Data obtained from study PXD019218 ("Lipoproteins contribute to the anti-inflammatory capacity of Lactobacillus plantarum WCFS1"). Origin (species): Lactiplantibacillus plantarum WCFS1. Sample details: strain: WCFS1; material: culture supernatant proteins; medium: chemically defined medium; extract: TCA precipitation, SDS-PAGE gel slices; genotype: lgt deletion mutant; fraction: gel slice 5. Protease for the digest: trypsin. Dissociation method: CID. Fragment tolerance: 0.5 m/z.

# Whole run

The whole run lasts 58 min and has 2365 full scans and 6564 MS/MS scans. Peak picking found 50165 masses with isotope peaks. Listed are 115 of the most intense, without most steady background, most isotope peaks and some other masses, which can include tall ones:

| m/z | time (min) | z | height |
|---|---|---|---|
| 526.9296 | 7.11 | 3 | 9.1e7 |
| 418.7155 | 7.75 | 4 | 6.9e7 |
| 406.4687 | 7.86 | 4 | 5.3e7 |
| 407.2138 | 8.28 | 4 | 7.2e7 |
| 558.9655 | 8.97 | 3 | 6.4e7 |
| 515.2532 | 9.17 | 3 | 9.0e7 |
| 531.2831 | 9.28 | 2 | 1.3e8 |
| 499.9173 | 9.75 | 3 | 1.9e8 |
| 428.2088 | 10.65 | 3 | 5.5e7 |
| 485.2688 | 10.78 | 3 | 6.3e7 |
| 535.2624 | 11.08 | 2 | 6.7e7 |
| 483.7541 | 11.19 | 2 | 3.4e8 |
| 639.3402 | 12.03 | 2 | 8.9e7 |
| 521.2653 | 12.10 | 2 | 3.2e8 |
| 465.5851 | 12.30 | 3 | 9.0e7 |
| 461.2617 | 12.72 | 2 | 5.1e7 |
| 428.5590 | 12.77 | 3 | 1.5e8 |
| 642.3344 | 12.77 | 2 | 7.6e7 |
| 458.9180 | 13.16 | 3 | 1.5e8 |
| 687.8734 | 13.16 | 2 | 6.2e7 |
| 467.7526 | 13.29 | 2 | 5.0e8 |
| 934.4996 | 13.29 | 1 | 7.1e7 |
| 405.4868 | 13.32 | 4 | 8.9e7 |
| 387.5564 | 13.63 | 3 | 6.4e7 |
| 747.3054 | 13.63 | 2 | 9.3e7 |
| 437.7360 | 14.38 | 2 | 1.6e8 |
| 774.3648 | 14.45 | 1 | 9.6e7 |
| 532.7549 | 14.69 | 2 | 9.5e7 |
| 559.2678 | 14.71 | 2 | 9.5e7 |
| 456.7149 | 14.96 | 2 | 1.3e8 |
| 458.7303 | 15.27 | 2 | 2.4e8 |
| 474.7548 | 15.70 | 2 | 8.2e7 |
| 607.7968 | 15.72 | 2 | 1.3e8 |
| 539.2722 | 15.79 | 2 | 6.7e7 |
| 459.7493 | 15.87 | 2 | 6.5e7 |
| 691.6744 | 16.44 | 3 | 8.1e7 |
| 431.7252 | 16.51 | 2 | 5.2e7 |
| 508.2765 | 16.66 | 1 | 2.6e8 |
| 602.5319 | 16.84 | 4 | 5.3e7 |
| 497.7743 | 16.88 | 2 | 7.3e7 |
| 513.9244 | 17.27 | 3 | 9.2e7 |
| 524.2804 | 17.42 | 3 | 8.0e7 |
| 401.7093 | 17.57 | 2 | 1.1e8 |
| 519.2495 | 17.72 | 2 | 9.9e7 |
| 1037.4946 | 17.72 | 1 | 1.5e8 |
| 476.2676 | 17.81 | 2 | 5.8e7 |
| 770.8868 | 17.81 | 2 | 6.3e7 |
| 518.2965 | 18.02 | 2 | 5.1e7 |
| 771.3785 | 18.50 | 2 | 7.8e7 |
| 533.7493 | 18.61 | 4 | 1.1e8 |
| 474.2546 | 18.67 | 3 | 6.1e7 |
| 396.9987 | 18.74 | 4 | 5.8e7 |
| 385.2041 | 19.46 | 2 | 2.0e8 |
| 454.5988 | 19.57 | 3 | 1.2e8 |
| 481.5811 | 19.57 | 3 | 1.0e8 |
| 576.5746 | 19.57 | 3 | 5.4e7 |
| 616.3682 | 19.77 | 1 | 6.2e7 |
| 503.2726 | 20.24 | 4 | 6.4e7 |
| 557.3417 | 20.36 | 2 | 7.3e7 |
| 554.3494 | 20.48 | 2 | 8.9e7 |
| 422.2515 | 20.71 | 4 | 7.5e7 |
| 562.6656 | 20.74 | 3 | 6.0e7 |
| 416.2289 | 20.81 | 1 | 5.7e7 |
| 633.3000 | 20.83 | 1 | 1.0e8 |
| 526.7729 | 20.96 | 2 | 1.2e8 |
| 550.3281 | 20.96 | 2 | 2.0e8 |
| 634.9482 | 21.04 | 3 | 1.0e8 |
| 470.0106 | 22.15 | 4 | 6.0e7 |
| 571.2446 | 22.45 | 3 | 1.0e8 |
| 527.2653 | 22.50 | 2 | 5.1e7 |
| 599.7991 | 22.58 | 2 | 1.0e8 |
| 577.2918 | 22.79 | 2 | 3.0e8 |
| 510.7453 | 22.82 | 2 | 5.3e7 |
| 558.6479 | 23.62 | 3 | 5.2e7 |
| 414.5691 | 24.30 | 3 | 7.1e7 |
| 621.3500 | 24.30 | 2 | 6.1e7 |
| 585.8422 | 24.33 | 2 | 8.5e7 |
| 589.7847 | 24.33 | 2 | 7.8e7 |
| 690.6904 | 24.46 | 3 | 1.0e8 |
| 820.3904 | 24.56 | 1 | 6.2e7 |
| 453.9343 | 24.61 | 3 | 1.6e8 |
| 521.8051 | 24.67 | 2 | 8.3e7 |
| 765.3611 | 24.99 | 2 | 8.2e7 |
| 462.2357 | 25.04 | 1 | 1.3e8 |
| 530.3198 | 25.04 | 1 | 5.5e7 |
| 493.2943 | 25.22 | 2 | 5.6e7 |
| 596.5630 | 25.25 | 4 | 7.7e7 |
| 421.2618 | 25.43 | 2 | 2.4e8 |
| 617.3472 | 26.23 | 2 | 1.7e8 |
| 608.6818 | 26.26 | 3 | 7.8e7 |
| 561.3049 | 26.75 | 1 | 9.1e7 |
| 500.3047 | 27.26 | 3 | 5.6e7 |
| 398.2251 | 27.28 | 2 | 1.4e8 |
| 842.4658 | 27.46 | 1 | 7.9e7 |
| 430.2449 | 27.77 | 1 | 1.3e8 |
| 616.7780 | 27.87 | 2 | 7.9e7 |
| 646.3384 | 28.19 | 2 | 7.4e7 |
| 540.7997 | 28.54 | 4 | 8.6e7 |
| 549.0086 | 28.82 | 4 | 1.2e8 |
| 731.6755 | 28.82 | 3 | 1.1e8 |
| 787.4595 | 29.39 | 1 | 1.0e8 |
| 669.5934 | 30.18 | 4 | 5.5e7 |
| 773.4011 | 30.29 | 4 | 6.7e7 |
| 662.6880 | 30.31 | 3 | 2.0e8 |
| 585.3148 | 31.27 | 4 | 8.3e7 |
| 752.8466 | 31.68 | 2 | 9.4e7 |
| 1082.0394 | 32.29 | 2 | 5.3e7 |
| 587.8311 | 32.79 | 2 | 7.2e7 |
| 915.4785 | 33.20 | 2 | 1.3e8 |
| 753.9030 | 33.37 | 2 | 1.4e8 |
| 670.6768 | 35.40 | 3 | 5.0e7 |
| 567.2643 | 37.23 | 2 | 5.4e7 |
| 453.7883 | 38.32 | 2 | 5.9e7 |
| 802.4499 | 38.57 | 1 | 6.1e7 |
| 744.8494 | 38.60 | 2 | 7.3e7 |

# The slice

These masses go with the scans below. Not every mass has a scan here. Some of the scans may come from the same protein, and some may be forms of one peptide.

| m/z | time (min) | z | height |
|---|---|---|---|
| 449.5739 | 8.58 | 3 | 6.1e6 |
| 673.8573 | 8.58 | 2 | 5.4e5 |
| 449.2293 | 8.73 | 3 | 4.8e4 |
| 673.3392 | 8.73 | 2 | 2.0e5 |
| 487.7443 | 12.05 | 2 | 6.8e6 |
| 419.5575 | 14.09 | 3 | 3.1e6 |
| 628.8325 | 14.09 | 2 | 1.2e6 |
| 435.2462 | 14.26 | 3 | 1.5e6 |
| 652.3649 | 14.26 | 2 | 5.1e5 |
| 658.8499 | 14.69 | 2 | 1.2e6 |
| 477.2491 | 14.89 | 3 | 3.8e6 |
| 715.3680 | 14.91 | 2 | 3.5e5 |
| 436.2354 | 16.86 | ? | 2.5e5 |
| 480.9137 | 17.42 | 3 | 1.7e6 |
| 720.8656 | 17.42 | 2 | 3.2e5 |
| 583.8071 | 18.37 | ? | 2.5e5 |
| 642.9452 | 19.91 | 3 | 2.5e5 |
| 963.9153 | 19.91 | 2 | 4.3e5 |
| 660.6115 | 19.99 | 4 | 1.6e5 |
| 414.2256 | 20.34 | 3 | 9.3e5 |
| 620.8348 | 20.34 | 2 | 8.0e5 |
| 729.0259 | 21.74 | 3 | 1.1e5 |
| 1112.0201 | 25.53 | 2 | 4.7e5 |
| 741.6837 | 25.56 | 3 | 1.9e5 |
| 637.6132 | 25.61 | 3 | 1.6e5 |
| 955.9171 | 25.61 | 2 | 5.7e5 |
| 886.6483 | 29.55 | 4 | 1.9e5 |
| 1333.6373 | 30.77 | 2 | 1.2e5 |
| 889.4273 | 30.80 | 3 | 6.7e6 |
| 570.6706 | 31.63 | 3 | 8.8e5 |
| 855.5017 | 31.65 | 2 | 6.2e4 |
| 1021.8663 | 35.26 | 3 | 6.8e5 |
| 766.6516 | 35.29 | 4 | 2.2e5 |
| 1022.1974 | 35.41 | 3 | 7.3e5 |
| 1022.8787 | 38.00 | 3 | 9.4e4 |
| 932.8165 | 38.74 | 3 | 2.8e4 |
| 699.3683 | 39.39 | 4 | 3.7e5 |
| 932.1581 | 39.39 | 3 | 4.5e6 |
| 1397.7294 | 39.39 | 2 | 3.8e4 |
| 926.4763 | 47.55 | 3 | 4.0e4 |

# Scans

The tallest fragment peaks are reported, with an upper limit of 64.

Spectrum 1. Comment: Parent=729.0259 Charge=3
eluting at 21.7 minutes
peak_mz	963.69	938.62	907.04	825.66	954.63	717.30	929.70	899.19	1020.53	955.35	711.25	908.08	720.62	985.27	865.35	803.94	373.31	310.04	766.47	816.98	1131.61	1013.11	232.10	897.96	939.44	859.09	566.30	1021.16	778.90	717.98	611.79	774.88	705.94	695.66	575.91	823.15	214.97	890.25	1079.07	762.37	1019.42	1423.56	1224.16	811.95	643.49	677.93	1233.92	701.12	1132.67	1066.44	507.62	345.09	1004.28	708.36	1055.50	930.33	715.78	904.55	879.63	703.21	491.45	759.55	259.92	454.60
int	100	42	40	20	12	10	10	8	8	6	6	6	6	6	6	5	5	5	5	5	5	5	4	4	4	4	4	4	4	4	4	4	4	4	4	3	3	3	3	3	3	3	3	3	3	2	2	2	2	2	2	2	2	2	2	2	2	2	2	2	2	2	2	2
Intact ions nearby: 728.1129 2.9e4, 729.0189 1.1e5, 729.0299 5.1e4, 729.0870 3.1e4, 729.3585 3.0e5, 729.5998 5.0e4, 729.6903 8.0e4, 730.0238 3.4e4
Peak assignments:
ion	m/z
a2	232.10
b3	373.31
y10++	566.30
b10++	611.79
y12++	717.98
y6	762.37
y13++	774.88
y14++	825.66
y15++	907.04
b16-H2O++	929.70
b16++	938.62
y16-H2O++	954.63
y16++ or y8	963.69
y17++	1013.11
y10	1131.61
y10 M+1	1132.67
Putative IDs:
1. C(cam)VIYTNRFPASNHSVEYK | 0.99
Source protein: Extracellular zinc metalloproteinase, M10 family (zmp2, F9UL67)

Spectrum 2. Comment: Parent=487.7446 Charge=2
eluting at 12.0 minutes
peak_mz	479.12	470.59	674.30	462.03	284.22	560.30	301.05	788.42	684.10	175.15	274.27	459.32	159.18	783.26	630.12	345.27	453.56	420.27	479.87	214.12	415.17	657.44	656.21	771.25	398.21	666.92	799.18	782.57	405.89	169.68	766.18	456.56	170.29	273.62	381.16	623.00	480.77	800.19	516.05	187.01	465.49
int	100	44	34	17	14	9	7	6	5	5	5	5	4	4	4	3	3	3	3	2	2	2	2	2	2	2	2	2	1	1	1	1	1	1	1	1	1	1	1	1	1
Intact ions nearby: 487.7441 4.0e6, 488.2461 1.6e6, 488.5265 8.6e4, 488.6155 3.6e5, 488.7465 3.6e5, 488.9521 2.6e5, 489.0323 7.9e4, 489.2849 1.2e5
Peak assignments:
ion	m/z
y1	175.15
y2	274.27
b2-NH3	284.22
b2	301.05
y3	345.27
b3	415.17
y4	459.32
precursor-H2O++	479.12
y5	560.30
b5	630.12
y6-NH3	657.44
y6	674.30
b7-NH3	783.26
y7	788.42
Putative IDs:
1. WNNTNAVR | 0.99
Source protein: Extracellular zinc metalloproteinase, M10 family (zmp2, F9UL67)

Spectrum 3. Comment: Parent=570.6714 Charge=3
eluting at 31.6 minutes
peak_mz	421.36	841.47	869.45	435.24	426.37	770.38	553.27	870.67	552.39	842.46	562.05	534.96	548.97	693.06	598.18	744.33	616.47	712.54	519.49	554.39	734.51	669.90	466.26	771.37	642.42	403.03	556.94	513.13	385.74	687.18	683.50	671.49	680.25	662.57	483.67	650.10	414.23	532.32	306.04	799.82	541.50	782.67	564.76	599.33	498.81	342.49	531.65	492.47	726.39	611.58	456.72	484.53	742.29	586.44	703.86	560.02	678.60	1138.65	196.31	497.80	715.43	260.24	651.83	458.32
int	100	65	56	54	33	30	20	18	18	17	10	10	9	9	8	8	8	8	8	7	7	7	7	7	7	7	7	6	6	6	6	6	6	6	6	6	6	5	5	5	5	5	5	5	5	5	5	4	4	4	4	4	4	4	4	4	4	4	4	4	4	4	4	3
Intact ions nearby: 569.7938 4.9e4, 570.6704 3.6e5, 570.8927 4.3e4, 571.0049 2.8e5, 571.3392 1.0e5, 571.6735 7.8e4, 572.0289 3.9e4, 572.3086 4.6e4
Peak assignments:
ion	m/z
y2	260.24
y8++	421.36
b8-H2O++	426.37
b8++	435.24
y10++	534.96
y7	744.33
b7	770.38
b7 M+1	771.37
y8	841.47
y8 M+1	842.46
b8	869.45
Putative IDs:
1. VGRQVTEVPGIINSLK | 0.90
Source protein: Acyltransferase (lp_0856, F9UM68)

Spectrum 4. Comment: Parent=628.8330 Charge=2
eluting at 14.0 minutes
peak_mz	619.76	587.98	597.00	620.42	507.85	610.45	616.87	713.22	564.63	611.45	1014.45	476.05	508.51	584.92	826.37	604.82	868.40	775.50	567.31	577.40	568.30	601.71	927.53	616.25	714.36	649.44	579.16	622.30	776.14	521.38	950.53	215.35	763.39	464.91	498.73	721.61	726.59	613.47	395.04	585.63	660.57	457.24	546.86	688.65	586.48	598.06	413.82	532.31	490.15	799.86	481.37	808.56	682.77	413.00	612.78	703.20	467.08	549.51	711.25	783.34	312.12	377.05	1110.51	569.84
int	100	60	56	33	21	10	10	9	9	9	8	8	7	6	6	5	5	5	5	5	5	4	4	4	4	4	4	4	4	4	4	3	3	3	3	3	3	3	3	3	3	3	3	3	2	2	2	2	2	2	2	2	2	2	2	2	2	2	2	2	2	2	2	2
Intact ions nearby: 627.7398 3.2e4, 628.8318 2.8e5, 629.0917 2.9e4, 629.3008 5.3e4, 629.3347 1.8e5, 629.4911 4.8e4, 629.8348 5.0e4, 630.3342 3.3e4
Peak assignments:
ion	m/z
b3-H2O	312.12
b4-H2O	413.00
y3	457.24
y8++	507.85
y9++	564.63
precursor-H2O++	619.76
y5	713.22
y5 M+1	714.36
b7-NH3	783.34
y6	826.37
y7	927.53
y8	1014.45
Putative IDs:
1. EISTLKQM(ox)YK | 0.99
Source protein: Extracellular zinc metalloproteinase, M10 family (zmp2, F9UL67)

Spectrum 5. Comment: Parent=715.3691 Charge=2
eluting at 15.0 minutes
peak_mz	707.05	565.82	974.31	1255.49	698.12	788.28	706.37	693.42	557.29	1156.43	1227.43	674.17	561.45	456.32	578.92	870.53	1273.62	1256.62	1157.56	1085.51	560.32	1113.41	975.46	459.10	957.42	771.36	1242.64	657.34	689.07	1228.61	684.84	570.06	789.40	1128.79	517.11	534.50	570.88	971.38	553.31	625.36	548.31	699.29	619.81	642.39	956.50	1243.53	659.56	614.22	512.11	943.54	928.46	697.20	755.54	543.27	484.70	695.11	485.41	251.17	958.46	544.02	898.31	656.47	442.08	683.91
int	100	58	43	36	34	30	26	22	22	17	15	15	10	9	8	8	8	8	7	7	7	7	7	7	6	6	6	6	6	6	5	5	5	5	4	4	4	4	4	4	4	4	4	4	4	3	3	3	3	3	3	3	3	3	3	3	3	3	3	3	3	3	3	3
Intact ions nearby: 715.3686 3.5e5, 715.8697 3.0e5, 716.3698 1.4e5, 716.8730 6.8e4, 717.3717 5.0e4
Against scan 2, this peptide measures about 455.25 Da heavier. Recurring here: scan 2's y4, y5, y6 and y7. Shifted by that mass: that scan's b3 to 870.53 (b7 here), b5 to 1085.51 (b9 here).
Peak assignments:
ion	m/z
y4-NH3	442.08
b4	456.32
y4	459.10
y5	560.32
y9++	565.82
b10++	578.92
a5	614.22
b5-NH3	625.36
b5	642.39
y6	674.17
precursor-H2O++	706.37
y7-NH3	771.36
y7	788.28
y7 M+1	789.40
b7	870.53
y8-H2O	956.50
y8-NH3	957.42
y8-NH3 M+1	958.46
b8	971.38
y8	974.31
y8 M+1	975.46
b9	1085.51
y9-NH3	1113.41
b10	1156.43
b10 M+1	1157.56
a11	1227.43
b11	1255.49
b11 M+1	1256.62
Putative IDs:
1. AVERWNNTNAVR | 0.99
Source protein: Extracellular zinc metalloproteinase, M10 family (zmp2, F9UL67)

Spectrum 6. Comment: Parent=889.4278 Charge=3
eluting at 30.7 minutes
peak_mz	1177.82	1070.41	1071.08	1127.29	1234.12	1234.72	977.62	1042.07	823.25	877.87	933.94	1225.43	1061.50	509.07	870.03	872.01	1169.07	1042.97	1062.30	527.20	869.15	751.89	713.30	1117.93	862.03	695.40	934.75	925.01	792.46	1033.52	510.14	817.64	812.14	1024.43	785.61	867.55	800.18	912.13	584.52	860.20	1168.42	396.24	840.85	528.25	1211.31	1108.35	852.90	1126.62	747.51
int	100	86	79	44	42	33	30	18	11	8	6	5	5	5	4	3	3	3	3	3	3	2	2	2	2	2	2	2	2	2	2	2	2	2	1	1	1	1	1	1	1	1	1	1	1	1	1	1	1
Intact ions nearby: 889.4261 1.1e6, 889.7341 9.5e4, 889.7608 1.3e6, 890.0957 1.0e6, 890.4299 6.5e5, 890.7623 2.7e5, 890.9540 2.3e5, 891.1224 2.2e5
Peak assignments:
ion	m/z
b5	527.20
b5 M+1	528.25
b7-H2O	695.40
b7	713.30
y20+++	751.89
y22+++ or b16-H2O++	823.25
y16++	933.94
y17++	977.62
y18++	1042.07
y9	1061.50
y9 M+1	1062.30
y19++	1070.41
y20-H2O++	1117.93
y20++	1127.29
y21++	1177.82
y22++	1234.12
Putative IDs:
1. AQITLGESEDETETTGSEIGRTWR | 0.90
Source protein: Extracellular zinc metalloproteinase, M10 family (zmp2, F9UL67)

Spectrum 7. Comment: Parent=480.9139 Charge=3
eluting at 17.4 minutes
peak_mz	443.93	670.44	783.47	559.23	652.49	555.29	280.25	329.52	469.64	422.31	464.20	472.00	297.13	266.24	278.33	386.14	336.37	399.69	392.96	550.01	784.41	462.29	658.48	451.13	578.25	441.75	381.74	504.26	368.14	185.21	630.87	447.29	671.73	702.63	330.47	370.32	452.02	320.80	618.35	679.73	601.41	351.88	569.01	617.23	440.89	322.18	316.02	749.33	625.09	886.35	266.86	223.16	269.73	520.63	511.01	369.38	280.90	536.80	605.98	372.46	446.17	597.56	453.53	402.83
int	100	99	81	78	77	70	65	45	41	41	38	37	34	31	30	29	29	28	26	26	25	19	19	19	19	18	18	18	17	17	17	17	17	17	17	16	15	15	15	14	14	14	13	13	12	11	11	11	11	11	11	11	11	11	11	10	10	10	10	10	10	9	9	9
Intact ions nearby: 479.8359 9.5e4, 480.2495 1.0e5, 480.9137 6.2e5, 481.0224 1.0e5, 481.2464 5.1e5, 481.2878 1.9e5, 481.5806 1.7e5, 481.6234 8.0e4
Peak assignments:
ion	m/z
y4++	278.33
b5++	280.25
b6++	329.52
b4	422.31
y7++	441.75
b8++	443.93
b9++	536.80
y4	555.29
b5	559.23
y10++	617.23
y11++	652.49
b6	658.48
y5	670.44
y6	783.47
y6 M+1	784.41
Putative IDs:
1. HANVHVIDWHGR | 0.99
Source protein: Acyltransferase (lp_0856, F9UM68)

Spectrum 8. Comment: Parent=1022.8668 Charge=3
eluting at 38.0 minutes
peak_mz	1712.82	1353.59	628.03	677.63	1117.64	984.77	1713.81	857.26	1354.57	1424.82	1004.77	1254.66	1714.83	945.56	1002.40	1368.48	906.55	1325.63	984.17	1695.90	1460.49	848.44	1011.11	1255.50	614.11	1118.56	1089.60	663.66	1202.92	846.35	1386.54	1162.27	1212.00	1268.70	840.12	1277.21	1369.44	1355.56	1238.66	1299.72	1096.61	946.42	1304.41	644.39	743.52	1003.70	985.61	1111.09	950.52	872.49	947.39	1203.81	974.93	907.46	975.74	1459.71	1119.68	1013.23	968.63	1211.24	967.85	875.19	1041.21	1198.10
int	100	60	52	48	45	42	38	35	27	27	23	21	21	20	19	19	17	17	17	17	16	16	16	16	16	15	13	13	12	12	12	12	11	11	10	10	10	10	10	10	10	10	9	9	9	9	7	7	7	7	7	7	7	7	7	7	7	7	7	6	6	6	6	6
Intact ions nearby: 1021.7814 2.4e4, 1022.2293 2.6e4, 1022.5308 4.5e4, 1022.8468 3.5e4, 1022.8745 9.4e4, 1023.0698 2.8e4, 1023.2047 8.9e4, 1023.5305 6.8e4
Peak assignments:
ion	m/z
b10++	628.03
y6	644.39
b11++	677.63
y7	743.52
b6 or b21+++	846.35
y15++	857.26
b15-H2O++	875.19
y16++	906.55
b7	945.56
b7 M+1	946.42
y17++	974.93
b17++	1041.21
y10-NH3	1096.61
b9	1117.64
b9 M+1	1118.56
b19++	1162.27
b20++	1212.00
b10	1254.66
b10 M+1	1255.50
y22++	1277.21
y11	1299.72
b22++	1304.41
b11	1353.59
b11 M+1	1354.57
b23++	1368.48
b24++	1424.82
b25++	1460.49
y15-NH3	1695.90
y15	1712.82
y15 M+1	1713.81
Putative IDs:
1. DRQIFWVTAHVPTQSWQNQVNAQIAK at M+1 | 0.95
Source protein: Acyltransferase (lp_0856, F9UM68)

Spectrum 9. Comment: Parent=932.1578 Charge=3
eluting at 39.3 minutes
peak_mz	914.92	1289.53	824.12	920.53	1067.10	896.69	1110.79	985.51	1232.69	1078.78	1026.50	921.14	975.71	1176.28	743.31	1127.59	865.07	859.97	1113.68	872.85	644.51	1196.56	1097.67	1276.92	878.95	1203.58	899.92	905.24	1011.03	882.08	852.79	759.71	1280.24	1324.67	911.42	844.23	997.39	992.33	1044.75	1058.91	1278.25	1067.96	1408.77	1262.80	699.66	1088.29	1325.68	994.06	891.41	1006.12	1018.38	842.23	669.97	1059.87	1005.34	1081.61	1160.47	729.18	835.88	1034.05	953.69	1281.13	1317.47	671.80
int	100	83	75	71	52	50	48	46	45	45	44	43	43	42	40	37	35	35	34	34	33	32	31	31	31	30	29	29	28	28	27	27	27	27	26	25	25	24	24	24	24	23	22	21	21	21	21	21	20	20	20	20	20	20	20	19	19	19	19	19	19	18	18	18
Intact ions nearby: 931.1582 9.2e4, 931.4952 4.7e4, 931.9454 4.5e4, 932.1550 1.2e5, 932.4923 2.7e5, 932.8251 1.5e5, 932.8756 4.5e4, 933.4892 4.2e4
Peak assignments:
ion	m/z
y6	644.51
y7	743.31
b16-H2O++	953.69
y9	985.51
b17++	1026.50
y20++	1110.79
y10	1113.68
y21++	1203.58
b21++	1232.69
b22-H2O++	1280.24
b22++	1289.53
b23++ or y23-H2O++	1324.67
b12	1408.77
Putative IDs:
1. QIFWVTAHVPTQSWQNQVNAQIAK | 0.99
Source protein: Acyltransferase (lp_0856, F9UM68)

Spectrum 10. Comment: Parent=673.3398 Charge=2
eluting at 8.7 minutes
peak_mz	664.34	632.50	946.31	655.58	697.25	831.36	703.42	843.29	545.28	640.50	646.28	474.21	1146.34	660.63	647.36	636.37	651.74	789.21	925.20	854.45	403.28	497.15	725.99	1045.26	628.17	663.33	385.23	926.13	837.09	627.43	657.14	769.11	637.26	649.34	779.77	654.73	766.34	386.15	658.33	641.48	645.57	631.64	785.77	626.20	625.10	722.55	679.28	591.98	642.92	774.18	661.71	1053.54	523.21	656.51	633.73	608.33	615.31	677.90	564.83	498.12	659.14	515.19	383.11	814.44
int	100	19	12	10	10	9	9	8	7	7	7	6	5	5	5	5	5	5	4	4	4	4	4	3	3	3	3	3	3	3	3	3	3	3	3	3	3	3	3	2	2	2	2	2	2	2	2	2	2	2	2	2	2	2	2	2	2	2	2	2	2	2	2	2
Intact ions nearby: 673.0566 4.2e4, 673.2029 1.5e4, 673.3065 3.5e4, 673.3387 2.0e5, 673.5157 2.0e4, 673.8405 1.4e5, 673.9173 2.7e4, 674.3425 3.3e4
Peak assignments:
ion	m/z
b4-NH3	383.11
y3-H2O	385.23
y3	403.28
y4	474.21
b5-H2O	497.15
b5	515.19
y5	545.28
b6-NH3	626.20
y6	632.50
precursor-H2O++	664.34
b7-NH3	697.25
y7	703.42
y8	831.36
b9-H2O	854.45
y9	946.31
b11-H2O	1053.54
Putative IDs:
1. QATVDQASAAQQK | 0.99
Source protein: Cell surface protein, LPXTG-motif cell wall anchor (lp_0923, F9UMC2)

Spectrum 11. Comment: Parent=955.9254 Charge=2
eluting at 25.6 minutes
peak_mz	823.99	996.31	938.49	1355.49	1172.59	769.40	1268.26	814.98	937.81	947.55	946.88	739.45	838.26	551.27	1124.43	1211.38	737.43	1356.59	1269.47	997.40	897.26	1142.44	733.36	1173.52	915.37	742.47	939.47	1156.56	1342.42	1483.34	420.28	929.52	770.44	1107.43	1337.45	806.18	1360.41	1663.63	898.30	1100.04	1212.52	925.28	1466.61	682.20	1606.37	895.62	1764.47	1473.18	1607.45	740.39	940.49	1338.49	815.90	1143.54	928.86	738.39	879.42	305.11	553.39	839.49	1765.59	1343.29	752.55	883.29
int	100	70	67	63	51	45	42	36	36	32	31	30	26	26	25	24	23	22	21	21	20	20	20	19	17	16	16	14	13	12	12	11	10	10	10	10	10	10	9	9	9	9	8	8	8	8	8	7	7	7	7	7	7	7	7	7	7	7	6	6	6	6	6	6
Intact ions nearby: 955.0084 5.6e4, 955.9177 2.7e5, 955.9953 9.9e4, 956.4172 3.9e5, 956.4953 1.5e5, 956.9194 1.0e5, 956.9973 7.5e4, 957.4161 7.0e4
Peak assignments:
ion	m/z
y3	305.11
y4	420.28
y5	551.27
b6-H2O	682.20
y14-H2O++	733.36
y6	737.43
y6 M+1	738.39
y14++	742.47
b7-H2O	769.40
b7-H2O M+1	770.44
y15-H2O++	814.98
y15++	823.99
y7	838.26
b8-H2O	897.26
b8	915.37
precursor-H2O++	946.88
y9	996.31
y9 M+1	997.40
y10-NH3	1107.43
y10	1124.43
b11-H2O	1156.56
y11	1211.38
y11 M+1	1212.52
y12	1268.26
y13-H2O	1337.45
b12-H2O	1342.42
b12-H2O M+1	1343.29
y13	1355.49
y13 M+1	1356.59
b12	1360.41
y14-NH3	1466.61
y14	1483.34
b14	1606.37
b14 M+1	1607.45
b16	1764.47
b16 M+1	1765.59
Putative IDs:
1. TYYQSGSQGTTWMDSAK | 0.99
Source protein: Extracellular zinc metalloproteinase, M10 family (zmp2, F9UL67)

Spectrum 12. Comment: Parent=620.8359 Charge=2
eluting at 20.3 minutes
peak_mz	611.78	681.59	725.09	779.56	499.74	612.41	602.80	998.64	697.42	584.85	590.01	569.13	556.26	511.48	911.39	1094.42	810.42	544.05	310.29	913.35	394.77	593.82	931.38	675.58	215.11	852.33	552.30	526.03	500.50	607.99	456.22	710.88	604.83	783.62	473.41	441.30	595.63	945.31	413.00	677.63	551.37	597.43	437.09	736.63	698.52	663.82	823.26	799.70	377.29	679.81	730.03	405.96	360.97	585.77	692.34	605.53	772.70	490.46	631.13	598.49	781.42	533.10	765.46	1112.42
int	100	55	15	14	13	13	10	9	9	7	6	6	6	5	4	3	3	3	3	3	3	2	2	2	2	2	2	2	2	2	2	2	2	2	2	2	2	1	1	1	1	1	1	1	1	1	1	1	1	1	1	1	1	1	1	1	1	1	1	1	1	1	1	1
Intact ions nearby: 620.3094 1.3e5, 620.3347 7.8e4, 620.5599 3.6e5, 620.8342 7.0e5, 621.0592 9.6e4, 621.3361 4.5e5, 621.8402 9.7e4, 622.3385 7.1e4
Compared with scan 4, this peptide measures about 15.99 Da lighter. Shifted by that mass, divided by the ion's charge: that scan's y5 to 697.42, y6 to 810.42, y7 to 911.39, y8 to 998.64, y8++ to 499.74.
Peak assignments:
ion	m/z
y2	310.29
y8++	499.74
b5	544.05
y9++	556.26
y4	569.13
precursor-H2O++	611.78
y5	697.42
y5 M+1	698.52
y6	810.42
y7	911.39
b8-H2O	913.35
b8	931.38
y8	998.64
Putative IDs:
1. EISTLKQMYK | 0.99
Source protein: Extracellular zinc metalloproteinase, M10 family (zmp2, F9UL67)

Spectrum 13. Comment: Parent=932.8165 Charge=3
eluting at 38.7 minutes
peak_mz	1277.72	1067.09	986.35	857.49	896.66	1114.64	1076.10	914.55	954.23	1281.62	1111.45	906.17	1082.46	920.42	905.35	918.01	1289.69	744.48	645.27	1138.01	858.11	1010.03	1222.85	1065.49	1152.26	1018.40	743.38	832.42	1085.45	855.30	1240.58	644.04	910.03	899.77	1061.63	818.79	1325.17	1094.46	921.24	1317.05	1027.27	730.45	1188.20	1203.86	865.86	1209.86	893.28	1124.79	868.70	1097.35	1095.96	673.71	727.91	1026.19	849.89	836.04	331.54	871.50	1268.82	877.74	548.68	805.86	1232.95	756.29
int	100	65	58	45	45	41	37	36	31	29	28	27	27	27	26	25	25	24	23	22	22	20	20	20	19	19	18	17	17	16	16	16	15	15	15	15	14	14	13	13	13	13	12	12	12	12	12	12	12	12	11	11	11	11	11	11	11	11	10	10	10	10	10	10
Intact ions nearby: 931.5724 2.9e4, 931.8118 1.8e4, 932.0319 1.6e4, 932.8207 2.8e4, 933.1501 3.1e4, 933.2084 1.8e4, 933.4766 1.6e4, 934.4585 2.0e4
Peak assignments:
ion	m/z
y6	645.27
y7	744.48
y15++	857.49
b15-H2O++	896.66
b15++	905.35
y9	986.35
y19++	1061.63
b9-NH3	1065.49
b18-H2O++	1067.09
b18++	1076.10
b9	1082.46
y20++	1111.45
y10	1114.64
b21++	1232.95
y22++	1277.72
b22++	1289.69
b23++ or y23-H2O++	1325.17
Putative IDs:
1. QIFWVTAHVPTQSWQNQVNAQ(deam)IAK at M+1 | 0.90
Source protein: Acyltransferase (lp_0856, F9UM68)

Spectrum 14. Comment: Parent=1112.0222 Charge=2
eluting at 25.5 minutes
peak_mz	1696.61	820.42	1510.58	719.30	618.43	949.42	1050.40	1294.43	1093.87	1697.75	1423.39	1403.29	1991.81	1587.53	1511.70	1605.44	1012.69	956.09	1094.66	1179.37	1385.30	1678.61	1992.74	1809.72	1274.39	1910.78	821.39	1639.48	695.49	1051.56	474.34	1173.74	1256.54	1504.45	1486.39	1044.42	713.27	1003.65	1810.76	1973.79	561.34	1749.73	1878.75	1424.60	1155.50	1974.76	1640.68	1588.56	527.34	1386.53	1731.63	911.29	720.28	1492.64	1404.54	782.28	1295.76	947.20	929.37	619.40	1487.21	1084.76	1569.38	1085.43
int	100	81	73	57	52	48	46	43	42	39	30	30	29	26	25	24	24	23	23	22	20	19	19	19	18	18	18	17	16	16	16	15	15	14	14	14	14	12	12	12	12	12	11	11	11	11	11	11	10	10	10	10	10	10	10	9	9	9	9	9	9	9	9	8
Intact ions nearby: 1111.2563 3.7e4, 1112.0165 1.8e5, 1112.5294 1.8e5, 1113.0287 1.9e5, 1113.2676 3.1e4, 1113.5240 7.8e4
Compared with scan 6, this peptide measures about 443.23 Da lighter. The peaks in common include scan 6's b5 and b7. Shifted by that mass, divided by the ion's charge: that scan's y9 to 618.43 (y6 here), y21++ to 956.09 (y18++ here), y22++ to 1012.69 (y19++ here).
Peak assignments:
ion	m/z
y4	474.34
b5	527.34
y5	561.34
y6	618.43
y6 M+1	619.40
b7	713.27
y7	719.30
y7 M+1	720.28
b8-H2O	782.28
y8 or y15++	820.42
b9-H2O	911.29
b9	929.37
y9	949.42
y18++	956.09
y19++	1012.69
b10	1044.42
y10	1050.40
y10 M+1	1051.56
b11-H2O	1155.50
y11	1179.37
b12-H2O	1256.54
b12	1274.39
y12	1294.43
y13	1423.39
y14-H2O	1492.64
b14	1504.45
y14	1510.58
y14 M+1	1511.70
b15-H2O	1587.53
b15	1605.44
y15	1639.48
y16-H2O	1678.61
y16	1696.61
y16 M+1	1697.75
b17-H2O	1731.63
b17	1749.73
y17	1809.72
y17 M+1	1810.76
b18	1878.75
y18	1910.78
b19-H2O	1973.79
b19	1991.81
b19 M+1	1992.74
Putative IDs:
1. AQITLGESEDETETTGSEIGR | 0.99
Source protein: Extracellular zinc metalloproteinase, M10 family (zmp2, F9UL67)

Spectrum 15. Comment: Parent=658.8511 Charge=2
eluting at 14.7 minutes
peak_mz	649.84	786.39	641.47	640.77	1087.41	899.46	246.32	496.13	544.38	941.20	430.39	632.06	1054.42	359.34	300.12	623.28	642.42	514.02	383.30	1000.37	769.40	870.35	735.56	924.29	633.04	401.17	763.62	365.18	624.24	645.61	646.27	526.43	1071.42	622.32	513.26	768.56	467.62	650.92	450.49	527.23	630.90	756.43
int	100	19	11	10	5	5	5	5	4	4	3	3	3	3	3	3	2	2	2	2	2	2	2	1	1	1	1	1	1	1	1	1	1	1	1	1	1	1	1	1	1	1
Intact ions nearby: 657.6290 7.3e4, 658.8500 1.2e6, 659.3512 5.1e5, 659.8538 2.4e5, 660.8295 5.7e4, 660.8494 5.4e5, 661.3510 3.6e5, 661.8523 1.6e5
Peak assignments:
ion	m/z
y2	246.32
b3-NH3	300.12
y3	359.34
y4	430.39
y5	544.38
b6-H2O or y6-NH3	641.47
precursor-H2O++	649.84
y7	786.39
y8	899.46
y9	1000.37
b10-NH3	1054.42
y10	1087.41
Putative IDs:
1. QTSTLQNNAIAR | 0.99
Source protein: Cell surface protein, LPXTG-motif cell wall anchor (lp_0923, F9UMC2)

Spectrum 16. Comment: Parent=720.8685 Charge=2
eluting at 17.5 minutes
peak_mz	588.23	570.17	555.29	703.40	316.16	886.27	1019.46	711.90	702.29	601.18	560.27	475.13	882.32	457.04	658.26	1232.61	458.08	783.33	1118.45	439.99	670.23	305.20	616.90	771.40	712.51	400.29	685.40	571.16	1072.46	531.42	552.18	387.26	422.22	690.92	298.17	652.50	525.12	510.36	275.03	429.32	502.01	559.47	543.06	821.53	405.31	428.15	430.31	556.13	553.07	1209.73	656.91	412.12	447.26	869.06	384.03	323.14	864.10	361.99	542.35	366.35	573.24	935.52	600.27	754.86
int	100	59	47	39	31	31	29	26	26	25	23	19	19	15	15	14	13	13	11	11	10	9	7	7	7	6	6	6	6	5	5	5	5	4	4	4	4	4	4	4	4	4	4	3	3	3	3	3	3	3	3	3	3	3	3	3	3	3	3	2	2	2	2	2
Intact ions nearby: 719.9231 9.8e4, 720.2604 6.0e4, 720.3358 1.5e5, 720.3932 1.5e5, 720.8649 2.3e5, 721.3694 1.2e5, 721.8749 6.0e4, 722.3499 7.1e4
The same neutral mass as scan 7, in a different charge state and at about the same time. Shared peaks include that scan's b4, b6, y4, y5, y6 and y10++.
Peak assignments:
ion	m/z
b3-H2O	305.20
b3	323.14
b4	422.22
y8++	510.36
y4	555.29
y4 M+1	556.13
y9++	560.27
y10++	616.90
b6	658.26
y5	670.23
precursor-H2O++	711.90
b7	771.40
y6	783.33
y7	882.32
b8	886.27
y8	1019.46
b9	1072.46
y9	1118.45
y10	1232.61
Putative IDs:
1. HANVHVIDWHGR | 0.99
Source protein: Acyltransferase (lp_0856, F9UM68)

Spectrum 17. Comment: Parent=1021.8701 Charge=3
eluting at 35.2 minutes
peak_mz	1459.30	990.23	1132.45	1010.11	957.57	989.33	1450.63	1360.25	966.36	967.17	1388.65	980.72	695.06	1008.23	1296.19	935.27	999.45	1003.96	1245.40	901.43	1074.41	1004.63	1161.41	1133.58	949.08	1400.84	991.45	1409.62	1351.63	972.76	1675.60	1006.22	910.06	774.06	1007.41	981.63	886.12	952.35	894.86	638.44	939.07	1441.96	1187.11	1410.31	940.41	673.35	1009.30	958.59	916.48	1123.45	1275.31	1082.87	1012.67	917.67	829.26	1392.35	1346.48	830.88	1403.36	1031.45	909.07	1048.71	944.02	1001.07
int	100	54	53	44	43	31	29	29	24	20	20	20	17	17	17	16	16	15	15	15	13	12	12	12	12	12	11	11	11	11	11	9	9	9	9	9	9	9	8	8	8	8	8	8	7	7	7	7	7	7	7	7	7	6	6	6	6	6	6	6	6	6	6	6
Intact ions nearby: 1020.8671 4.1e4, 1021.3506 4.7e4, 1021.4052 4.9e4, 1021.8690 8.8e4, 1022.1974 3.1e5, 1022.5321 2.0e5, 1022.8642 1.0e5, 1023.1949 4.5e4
Peak assignments:
ion	m/z
b12++	638.44
y6	673.35
b13++	695.06
b15++	774.06
y16-H2O++	829.26
b16++	830.88
y17++	894.86
b18++	910.06
y8	916.48
b9	935.27
y18++	952.35
b19-H2O++	957.57
b19++	966.36
y19-H2O++	999.45
b21++	1074.41
y10	1132.45
y10 M+1	1133.58
b11	1161.41
b23-H2O++	1187.11
y11	1245.40
b25++	1296.19
y12	1346.48
b26++	1360.25
b13	1388.65
y13	1403.36
b27++	1409.62
b28++	1459.30
y16	1675.60
Putative IDs:
1. SQGQLAHNVLLNIGTNGTITDDQAEQVVK | 0.99
Source protein: Acyltransferase (lp_0856, F9UM68)

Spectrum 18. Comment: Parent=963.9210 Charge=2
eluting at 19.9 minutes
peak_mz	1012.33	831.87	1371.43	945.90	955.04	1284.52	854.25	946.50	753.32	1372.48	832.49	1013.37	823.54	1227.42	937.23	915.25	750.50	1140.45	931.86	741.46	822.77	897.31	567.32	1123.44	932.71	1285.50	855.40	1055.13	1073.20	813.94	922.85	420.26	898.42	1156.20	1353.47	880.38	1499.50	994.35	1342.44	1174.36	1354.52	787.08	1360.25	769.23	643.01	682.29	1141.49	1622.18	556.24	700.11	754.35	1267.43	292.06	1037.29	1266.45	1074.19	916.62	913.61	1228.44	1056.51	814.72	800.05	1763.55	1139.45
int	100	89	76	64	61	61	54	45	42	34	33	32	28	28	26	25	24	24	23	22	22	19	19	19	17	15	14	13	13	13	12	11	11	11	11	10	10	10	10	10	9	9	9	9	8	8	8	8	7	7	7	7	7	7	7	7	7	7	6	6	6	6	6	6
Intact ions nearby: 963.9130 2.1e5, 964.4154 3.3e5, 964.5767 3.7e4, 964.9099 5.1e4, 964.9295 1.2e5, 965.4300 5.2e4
Against scan 11, this peptide measures about 15.99 Da heavier. The peaks in common include scan 11's b8, b12 and y4. Shifted by that mass: scan 11's y5 to 567.32, y6 to 753.32, y7 to 854.25, y9 to 1012.33, y10 to 1140.45.
Peak assignments:
ion	m/z
y4	420.26
b4	556.24
y5	567.32
b5 or y12++	643.01
b6-H2O	682.29
b6	700.11
y14-H2O++	741.46
y14++	750.50
y6	753.32
y6 M+1	754.35
b7-H2O	769.23
b7	787.08
y15-H2O++	822.77
y15++	831.87
y7	854.25
y7 M+1	855.40
b8-H2O	897.31
b8-H2O M+1	898.42
y16++	913.61
b8	915.25
y8-H2O	937.23
precursor-H2O++	955.04
y9-H2O	994.35
y9	1012.33
y9 M+1	1013.37
b10-NH3	1056.51
b10	1073.20
b10 M+1	1074.19
y10-NH3	1123.44
y10	1140.45
y10 M+1	1141.49
b11-H2O	1156.20
b11	1174.36
y11	1227.42
y11 M+1	1228.44
y12-H2O	1266.45
y12-NH3	1267.43
y12	1284.52
y12 M+1	1285.50
b12-H2O	1342.44
y13-H2O	1353.47
y13-H2O M+1	1354.52
b12	1360.25
y13	1371.43
y13 M+1	1372.48
y14	1499.50
b16-NH3	1763.55
Putative IDs:
1. TYYQSGSQGTTWM(ox)DSAK | 0.99
Source protein: Extracellular zinc metalloproteinase, M10 family (zmp2, F9UL67)

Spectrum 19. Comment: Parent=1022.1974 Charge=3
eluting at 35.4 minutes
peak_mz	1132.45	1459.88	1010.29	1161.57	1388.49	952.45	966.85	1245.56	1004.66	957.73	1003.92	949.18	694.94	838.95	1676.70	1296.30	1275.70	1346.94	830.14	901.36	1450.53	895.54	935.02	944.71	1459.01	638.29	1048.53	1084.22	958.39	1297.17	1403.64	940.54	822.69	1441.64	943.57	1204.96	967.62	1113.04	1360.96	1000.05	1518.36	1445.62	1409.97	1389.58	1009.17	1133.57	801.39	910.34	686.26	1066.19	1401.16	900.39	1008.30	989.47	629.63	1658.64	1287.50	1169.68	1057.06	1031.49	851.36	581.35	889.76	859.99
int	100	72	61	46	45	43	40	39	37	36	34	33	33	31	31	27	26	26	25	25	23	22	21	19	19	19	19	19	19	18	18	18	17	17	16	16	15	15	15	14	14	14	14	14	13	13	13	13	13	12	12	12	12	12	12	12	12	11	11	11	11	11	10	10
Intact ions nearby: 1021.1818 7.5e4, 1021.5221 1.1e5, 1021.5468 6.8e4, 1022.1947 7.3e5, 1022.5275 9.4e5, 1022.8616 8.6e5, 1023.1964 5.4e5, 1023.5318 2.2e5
Against scan 17, this peptide measures about 0.98 Da heavier. Shared peaks include that scan's b13++, b18++, b19++, b27++, y10, y11, y13 and y18++.
Peak assignments:
ion	m/z
b11++	581.35
b12++	638.29
b13++	694.94
y7	801.39
y16++	838.95
b17++	859.99
y17++	895.54
b18-H2O++	901.36
b18++	910.34
y18-H2O++	943.57
y18++	952.45
b19++	966.85
y9	1031.49
b10	1048.53
y10	1132.45
y10 M+1	1133.57
b11	1161.57
y11	1245.56
b12	1275.70
b25-H2O++	1287.50
b26++	1360.96
b13	1388.49
b13 M+1	1389.58
b27-H2O++	1401.16
y13	1403.64
b27++	1409.97
b14	1445.62
b28++	1459.88
y16	1676.70
Putative IDs:
1. SQGQLAHNVLLNIGTN(deam)GTITDDQAEQVVK | 0.95
Source protein: Acyltransferase (lp_0856, F9UM68)

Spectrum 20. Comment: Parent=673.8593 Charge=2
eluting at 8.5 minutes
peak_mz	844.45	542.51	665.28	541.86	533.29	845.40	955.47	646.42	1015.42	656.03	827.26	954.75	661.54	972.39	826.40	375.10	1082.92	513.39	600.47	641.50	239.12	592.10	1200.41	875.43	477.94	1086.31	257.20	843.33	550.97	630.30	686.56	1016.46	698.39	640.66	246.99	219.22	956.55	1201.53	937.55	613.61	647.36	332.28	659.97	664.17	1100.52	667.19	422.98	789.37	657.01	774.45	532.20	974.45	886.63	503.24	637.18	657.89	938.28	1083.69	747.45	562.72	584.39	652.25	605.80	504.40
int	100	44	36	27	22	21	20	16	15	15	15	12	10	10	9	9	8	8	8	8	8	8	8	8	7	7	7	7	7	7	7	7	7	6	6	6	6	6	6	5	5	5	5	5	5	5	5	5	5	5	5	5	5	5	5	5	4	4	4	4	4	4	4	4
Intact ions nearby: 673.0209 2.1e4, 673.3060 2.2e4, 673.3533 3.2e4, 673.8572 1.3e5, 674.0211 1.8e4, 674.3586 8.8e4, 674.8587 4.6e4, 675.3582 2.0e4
Peak assignments:
ion	m/z
b2	246.99
y3	332.28
b3	375.10
b4	503.24
y5	532.20
y10-H2O++	541.86
y11++ or b5	600.47
y7	747.45
y8-H2O	826.40
y8-NH3	827.26
y8	844.45
y8 M+1	845.40
y9-NH3	955.47
y9-NH3 M+1	956.55
y9	972.39
b9	1015.42
b9 M+1	1016.46
y10	1100.52
b11	1200.41
b11 M+1	1201.53
Putative IDs:
1. FVQQPSKAEANK | 0.99
Source protein: Acyltransferase (lp_0856, F9UM68)

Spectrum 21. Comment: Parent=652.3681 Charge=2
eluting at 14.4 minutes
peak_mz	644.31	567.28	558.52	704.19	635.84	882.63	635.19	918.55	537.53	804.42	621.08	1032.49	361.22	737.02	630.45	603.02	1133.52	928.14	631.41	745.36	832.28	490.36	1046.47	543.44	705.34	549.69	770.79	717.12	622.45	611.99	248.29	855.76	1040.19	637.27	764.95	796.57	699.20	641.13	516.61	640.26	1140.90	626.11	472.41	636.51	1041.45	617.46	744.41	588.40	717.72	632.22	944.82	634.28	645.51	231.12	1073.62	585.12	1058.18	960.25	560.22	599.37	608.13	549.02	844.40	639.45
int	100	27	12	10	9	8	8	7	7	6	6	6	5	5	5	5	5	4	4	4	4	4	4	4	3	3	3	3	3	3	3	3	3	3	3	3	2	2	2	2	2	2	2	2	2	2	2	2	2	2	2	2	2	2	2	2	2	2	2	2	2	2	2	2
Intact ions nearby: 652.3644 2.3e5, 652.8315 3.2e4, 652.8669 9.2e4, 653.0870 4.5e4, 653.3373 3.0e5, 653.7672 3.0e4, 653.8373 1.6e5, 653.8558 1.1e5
Peak assignments:
ion	m/z
precursor-NH3++	644.31
y7	704.19
y7 M+1	705.34
y8	832.28
Putative IDs:
1. TELQKTIAANSK | 0.99
Source protein: Acyltransferase (lp_0856, F9UM68)

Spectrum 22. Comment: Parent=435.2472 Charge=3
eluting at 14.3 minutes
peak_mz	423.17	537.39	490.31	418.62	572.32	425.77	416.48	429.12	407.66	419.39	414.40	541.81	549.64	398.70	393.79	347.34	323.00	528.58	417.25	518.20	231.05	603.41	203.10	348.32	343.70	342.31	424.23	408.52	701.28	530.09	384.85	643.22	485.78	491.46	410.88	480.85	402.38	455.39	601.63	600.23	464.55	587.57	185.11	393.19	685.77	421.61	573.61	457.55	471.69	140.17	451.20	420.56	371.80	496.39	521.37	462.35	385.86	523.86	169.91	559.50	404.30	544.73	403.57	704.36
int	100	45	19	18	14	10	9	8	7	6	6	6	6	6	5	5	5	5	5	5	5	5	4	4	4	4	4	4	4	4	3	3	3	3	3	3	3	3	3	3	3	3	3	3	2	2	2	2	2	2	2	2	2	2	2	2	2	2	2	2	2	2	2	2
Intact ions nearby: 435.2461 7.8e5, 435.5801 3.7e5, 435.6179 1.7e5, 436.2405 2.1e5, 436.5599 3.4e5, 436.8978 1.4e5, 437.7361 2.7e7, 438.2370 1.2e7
Peak assignments:
ion	m/z
a2	203.10
b2	231.05
y8++	416.48
y5	490.31
y5 M+1	491.46
y10++	537.39
a5	572.32
y6	603.41
y7	704.36
Putative IDs:
1. TELQKTIAANSK | 0.99
Source protein: Acyltransferase (lp_0856, F9UM68)

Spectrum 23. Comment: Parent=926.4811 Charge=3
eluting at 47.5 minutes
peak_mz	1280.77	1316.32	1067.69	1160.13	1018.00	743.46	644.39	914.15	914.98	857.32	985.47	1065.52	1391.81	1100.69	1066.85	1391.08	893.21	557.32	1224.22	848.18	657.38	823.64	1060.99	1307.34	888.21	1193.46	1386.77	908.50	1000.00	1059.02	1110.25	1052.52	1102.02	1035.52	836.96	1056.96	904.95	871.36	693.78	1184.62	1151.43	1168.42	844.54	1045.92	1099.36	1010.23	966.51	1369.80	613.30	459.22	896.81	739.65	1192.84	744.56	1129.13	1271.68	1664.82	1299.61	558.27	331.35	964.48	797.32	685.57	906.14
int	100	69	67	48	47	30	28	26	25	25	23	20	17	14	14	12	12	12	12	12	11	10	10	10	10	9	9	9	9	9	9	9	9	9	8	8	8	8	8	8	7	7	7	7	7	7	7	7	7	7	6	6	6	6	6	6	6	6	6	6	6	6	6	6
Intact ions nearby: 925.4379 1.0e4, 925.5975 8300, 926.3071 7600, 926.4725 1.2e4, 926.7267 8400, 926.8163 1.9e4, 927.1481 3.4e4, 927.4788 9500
Against scan 9, the neutral mass is about 17.03 Da lighter. The peaks in common include scan 9's y6, y7 and y9. Shifted by that mass, divided by the ion's charge: scan 9's b12 to 1391.81, b17++ to 1018.00, b21++ to 1224.22, b22++ to 1280.77.
Peak assignments:
ion	m/z
y3	331.35
y4	459.22
y10++	557.32
y6	644.39
b5	657.38
y12++	693.78
y7	743.46
y7 M+1	744.56
y15-H2O++	848.18
y15++	857.32
b15-H2O++	888.21
b8	966.51
y9	985.47
b17++	1018.00
y19-NH3++ or y19-H2O++	1052.52
b18-NH3++ or b18-H2O++	1059.02
y19++	1060.99
b9	1065.52
b18++	1067.69
b20++	1160.13
b21++	1224.22
b22-H2O++	1271.68
b22++	1280.77
y11	1299.61
b23-H2O++	1307.34
b23++	1316.32
y12-NH3	1369.80
y12	1386.77
b12	1391.81
b14	1664.82
Putative IDs:
1. (pyro)-QIFWVTAHVPTQSWQNQVNAQIAK | 0.99
Source protein: Acyltransferase (lp_0856, F9UM68)

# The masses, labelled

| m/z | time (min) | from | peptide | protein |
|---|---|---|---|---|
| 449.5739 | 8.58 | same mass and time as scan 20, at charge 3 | FVQQPSKAEANK | Acyltransferase (F9UM68) |
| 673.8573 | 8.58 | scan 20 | FVQQPSKAEANK | Acyltransferase (F9UM68) |
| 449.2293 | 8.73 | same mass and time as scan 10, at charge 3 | QATVDQASAAQQK | Cell surface protein, LPXTG-motif cell wall anchor (F9UMC2) |
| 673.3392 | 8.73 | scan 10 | QATVDQASAAQQK | Cell surface protein, LPXTG-motif cell wall anchor (F9UMC2) |
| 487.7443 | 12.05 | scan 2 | WNNTNAVR | zmp2 |
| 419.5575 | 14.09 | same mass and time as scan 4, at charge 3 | EISTLKQM(ox)YK | zmp2 |
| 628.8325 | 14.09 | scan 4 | EISTLKQM(ox)YK | zmp2 |
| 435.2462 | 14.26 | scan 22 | TELQKTIAANSK | Acyltransferase (F9UM68) |
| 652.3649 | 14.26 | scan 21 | TELQKTIAANSK | Acyltransferase (F9UM68) |
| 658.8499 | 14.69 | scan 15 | QTSTLQNNAIAR | Cell surface protein, LPXTG-motif cell wall anchor (F9UMC2) |
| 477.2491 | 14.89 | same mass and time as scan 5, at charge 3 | AVERWNNTNAVR | zmp2 |
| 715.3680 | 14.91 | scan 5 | AVERWNNTNAVR | zmp2 |
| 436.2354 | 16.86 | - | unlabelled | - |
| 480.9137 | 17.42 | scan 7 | HANVHVIDWHGR | Acyltransferase (F9UM68) |
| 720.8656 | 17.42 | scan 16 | HANVHVIDWHGR | Acyltransferase (F9UM68) |
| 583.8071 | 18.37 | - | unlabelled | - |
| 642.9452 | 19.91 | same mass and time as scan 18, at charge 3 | TYYQSGSQGTTWM(ox)DSAK | zmp2 |
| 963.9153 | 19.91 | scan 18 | TYYQSGSQGTTWM(ox)DSAK | zmp2 |
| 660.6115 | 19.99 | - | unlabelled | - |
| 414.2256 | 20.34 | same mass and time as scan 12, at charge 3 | EISTLKQMYK | zmp2 |
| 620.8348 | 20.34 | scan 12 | EISTLKQMYK | zmp2 |
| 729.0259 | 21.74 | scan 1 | C(cam)VIYTNRFPASNHSVEYK | zmp2 |
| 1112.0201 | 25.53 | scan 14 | AQITLGESEDETETTGSEIGR | zmp2 |
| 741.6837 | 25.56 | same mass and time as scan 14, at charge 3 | AQITLGESEDETETTGSEIGR | zmp2 |
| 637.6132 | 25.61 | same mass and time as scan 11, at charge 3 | TYYQSGSQGTTWMDSAK | zmp2 |
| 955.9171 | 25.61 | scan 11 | TYYQSGSQGTTWMDSAK | zmp2 |
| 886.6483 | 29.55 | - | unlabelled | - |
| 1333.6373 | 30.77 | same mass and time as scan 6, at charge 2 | AQITLGESEDETETTGSEIGRTWR | zmp2 |
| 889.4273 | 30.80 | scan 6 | AQITLGESEDETETTGSEIGRTWR | zmp2 |
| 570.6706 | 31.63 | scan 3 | VGRQVTEVPGIINSLK | Acyltransferase (F9UM68) |
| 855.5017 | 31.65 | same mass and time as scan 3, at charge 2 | VGRQVTEVPGIINSLK | Acyltransferase (F9UM68) |
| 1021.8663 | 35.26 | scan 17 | SQGQLAHNVLLNIGTNGTITDDQAEQVVK | Acyltransferase (F9UM68) |
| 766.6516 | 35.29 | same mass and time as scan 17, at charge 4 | SQGQLAHNVLLNIGTNGTITDDQAEQVVK | Acyltransferase (F9UM68) |
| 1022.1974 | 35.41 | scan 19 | SQGQLAHNVLLNIGTN(deam)GTITDDQAEQVVK | Acyltransferase (F9UM68) |
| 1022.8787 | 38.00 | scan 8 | DRQIFWVTAHVPTQSWQNQVNAQIAK at M+1 | Acyltransferase (F9UM68) |
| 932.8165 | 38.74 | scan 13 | QIFWVTAHVPTQSWQNQVNAQ(deam)IAK at M+1 | Acyltransferase (F9UM68) |
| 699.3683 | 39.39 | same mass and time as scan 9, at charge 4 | QIFWVTAHVPTQSWQNQVNAQIAK | Acyltransferase (F9UM68) |
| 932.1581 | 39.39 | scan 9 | QIFWVTAHVPTQSWQNQVNAQIAK | Acyltransferase (F9UM68) |
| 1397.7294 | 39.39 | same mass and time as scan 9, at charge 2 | QIFWVTAHVPTQSWQNQVNAQIAK | Acyltransferase (F9UM68) |
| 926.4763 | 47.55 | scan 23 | (pyro)-QIFWVTAHVPTQSWQNQVNAQIAK | Acyltransferase (F9UM68) |

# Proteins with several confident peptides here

- Scans 1, 2, 4, 5, 6, 11, 12, 14 and 18: 7 peptides of Extracellular zinc metalloproteinase, M10 family (zmp2, F9UL67). These scans cover residues 104-115, 125-183 and 221-230 of its 230 residues.
- Scans 3, 7, 8, 9, 13, 16, 17, 19, 20, 21, 22 and 23: 7 peptides of Acyltransferase (lp_0856, F9UM68). These scans cover residues 415-426, 428-439, 533-577, 582-607 and 612-623 of its 660 residues.
- Scans 10 and 15: 2 peptides of Cell surface protein, LPXTG-motif cell wall anchor (lp_0923, F9UMC2). These scans cover residues 215-227 and 359-370 of its 806 residues.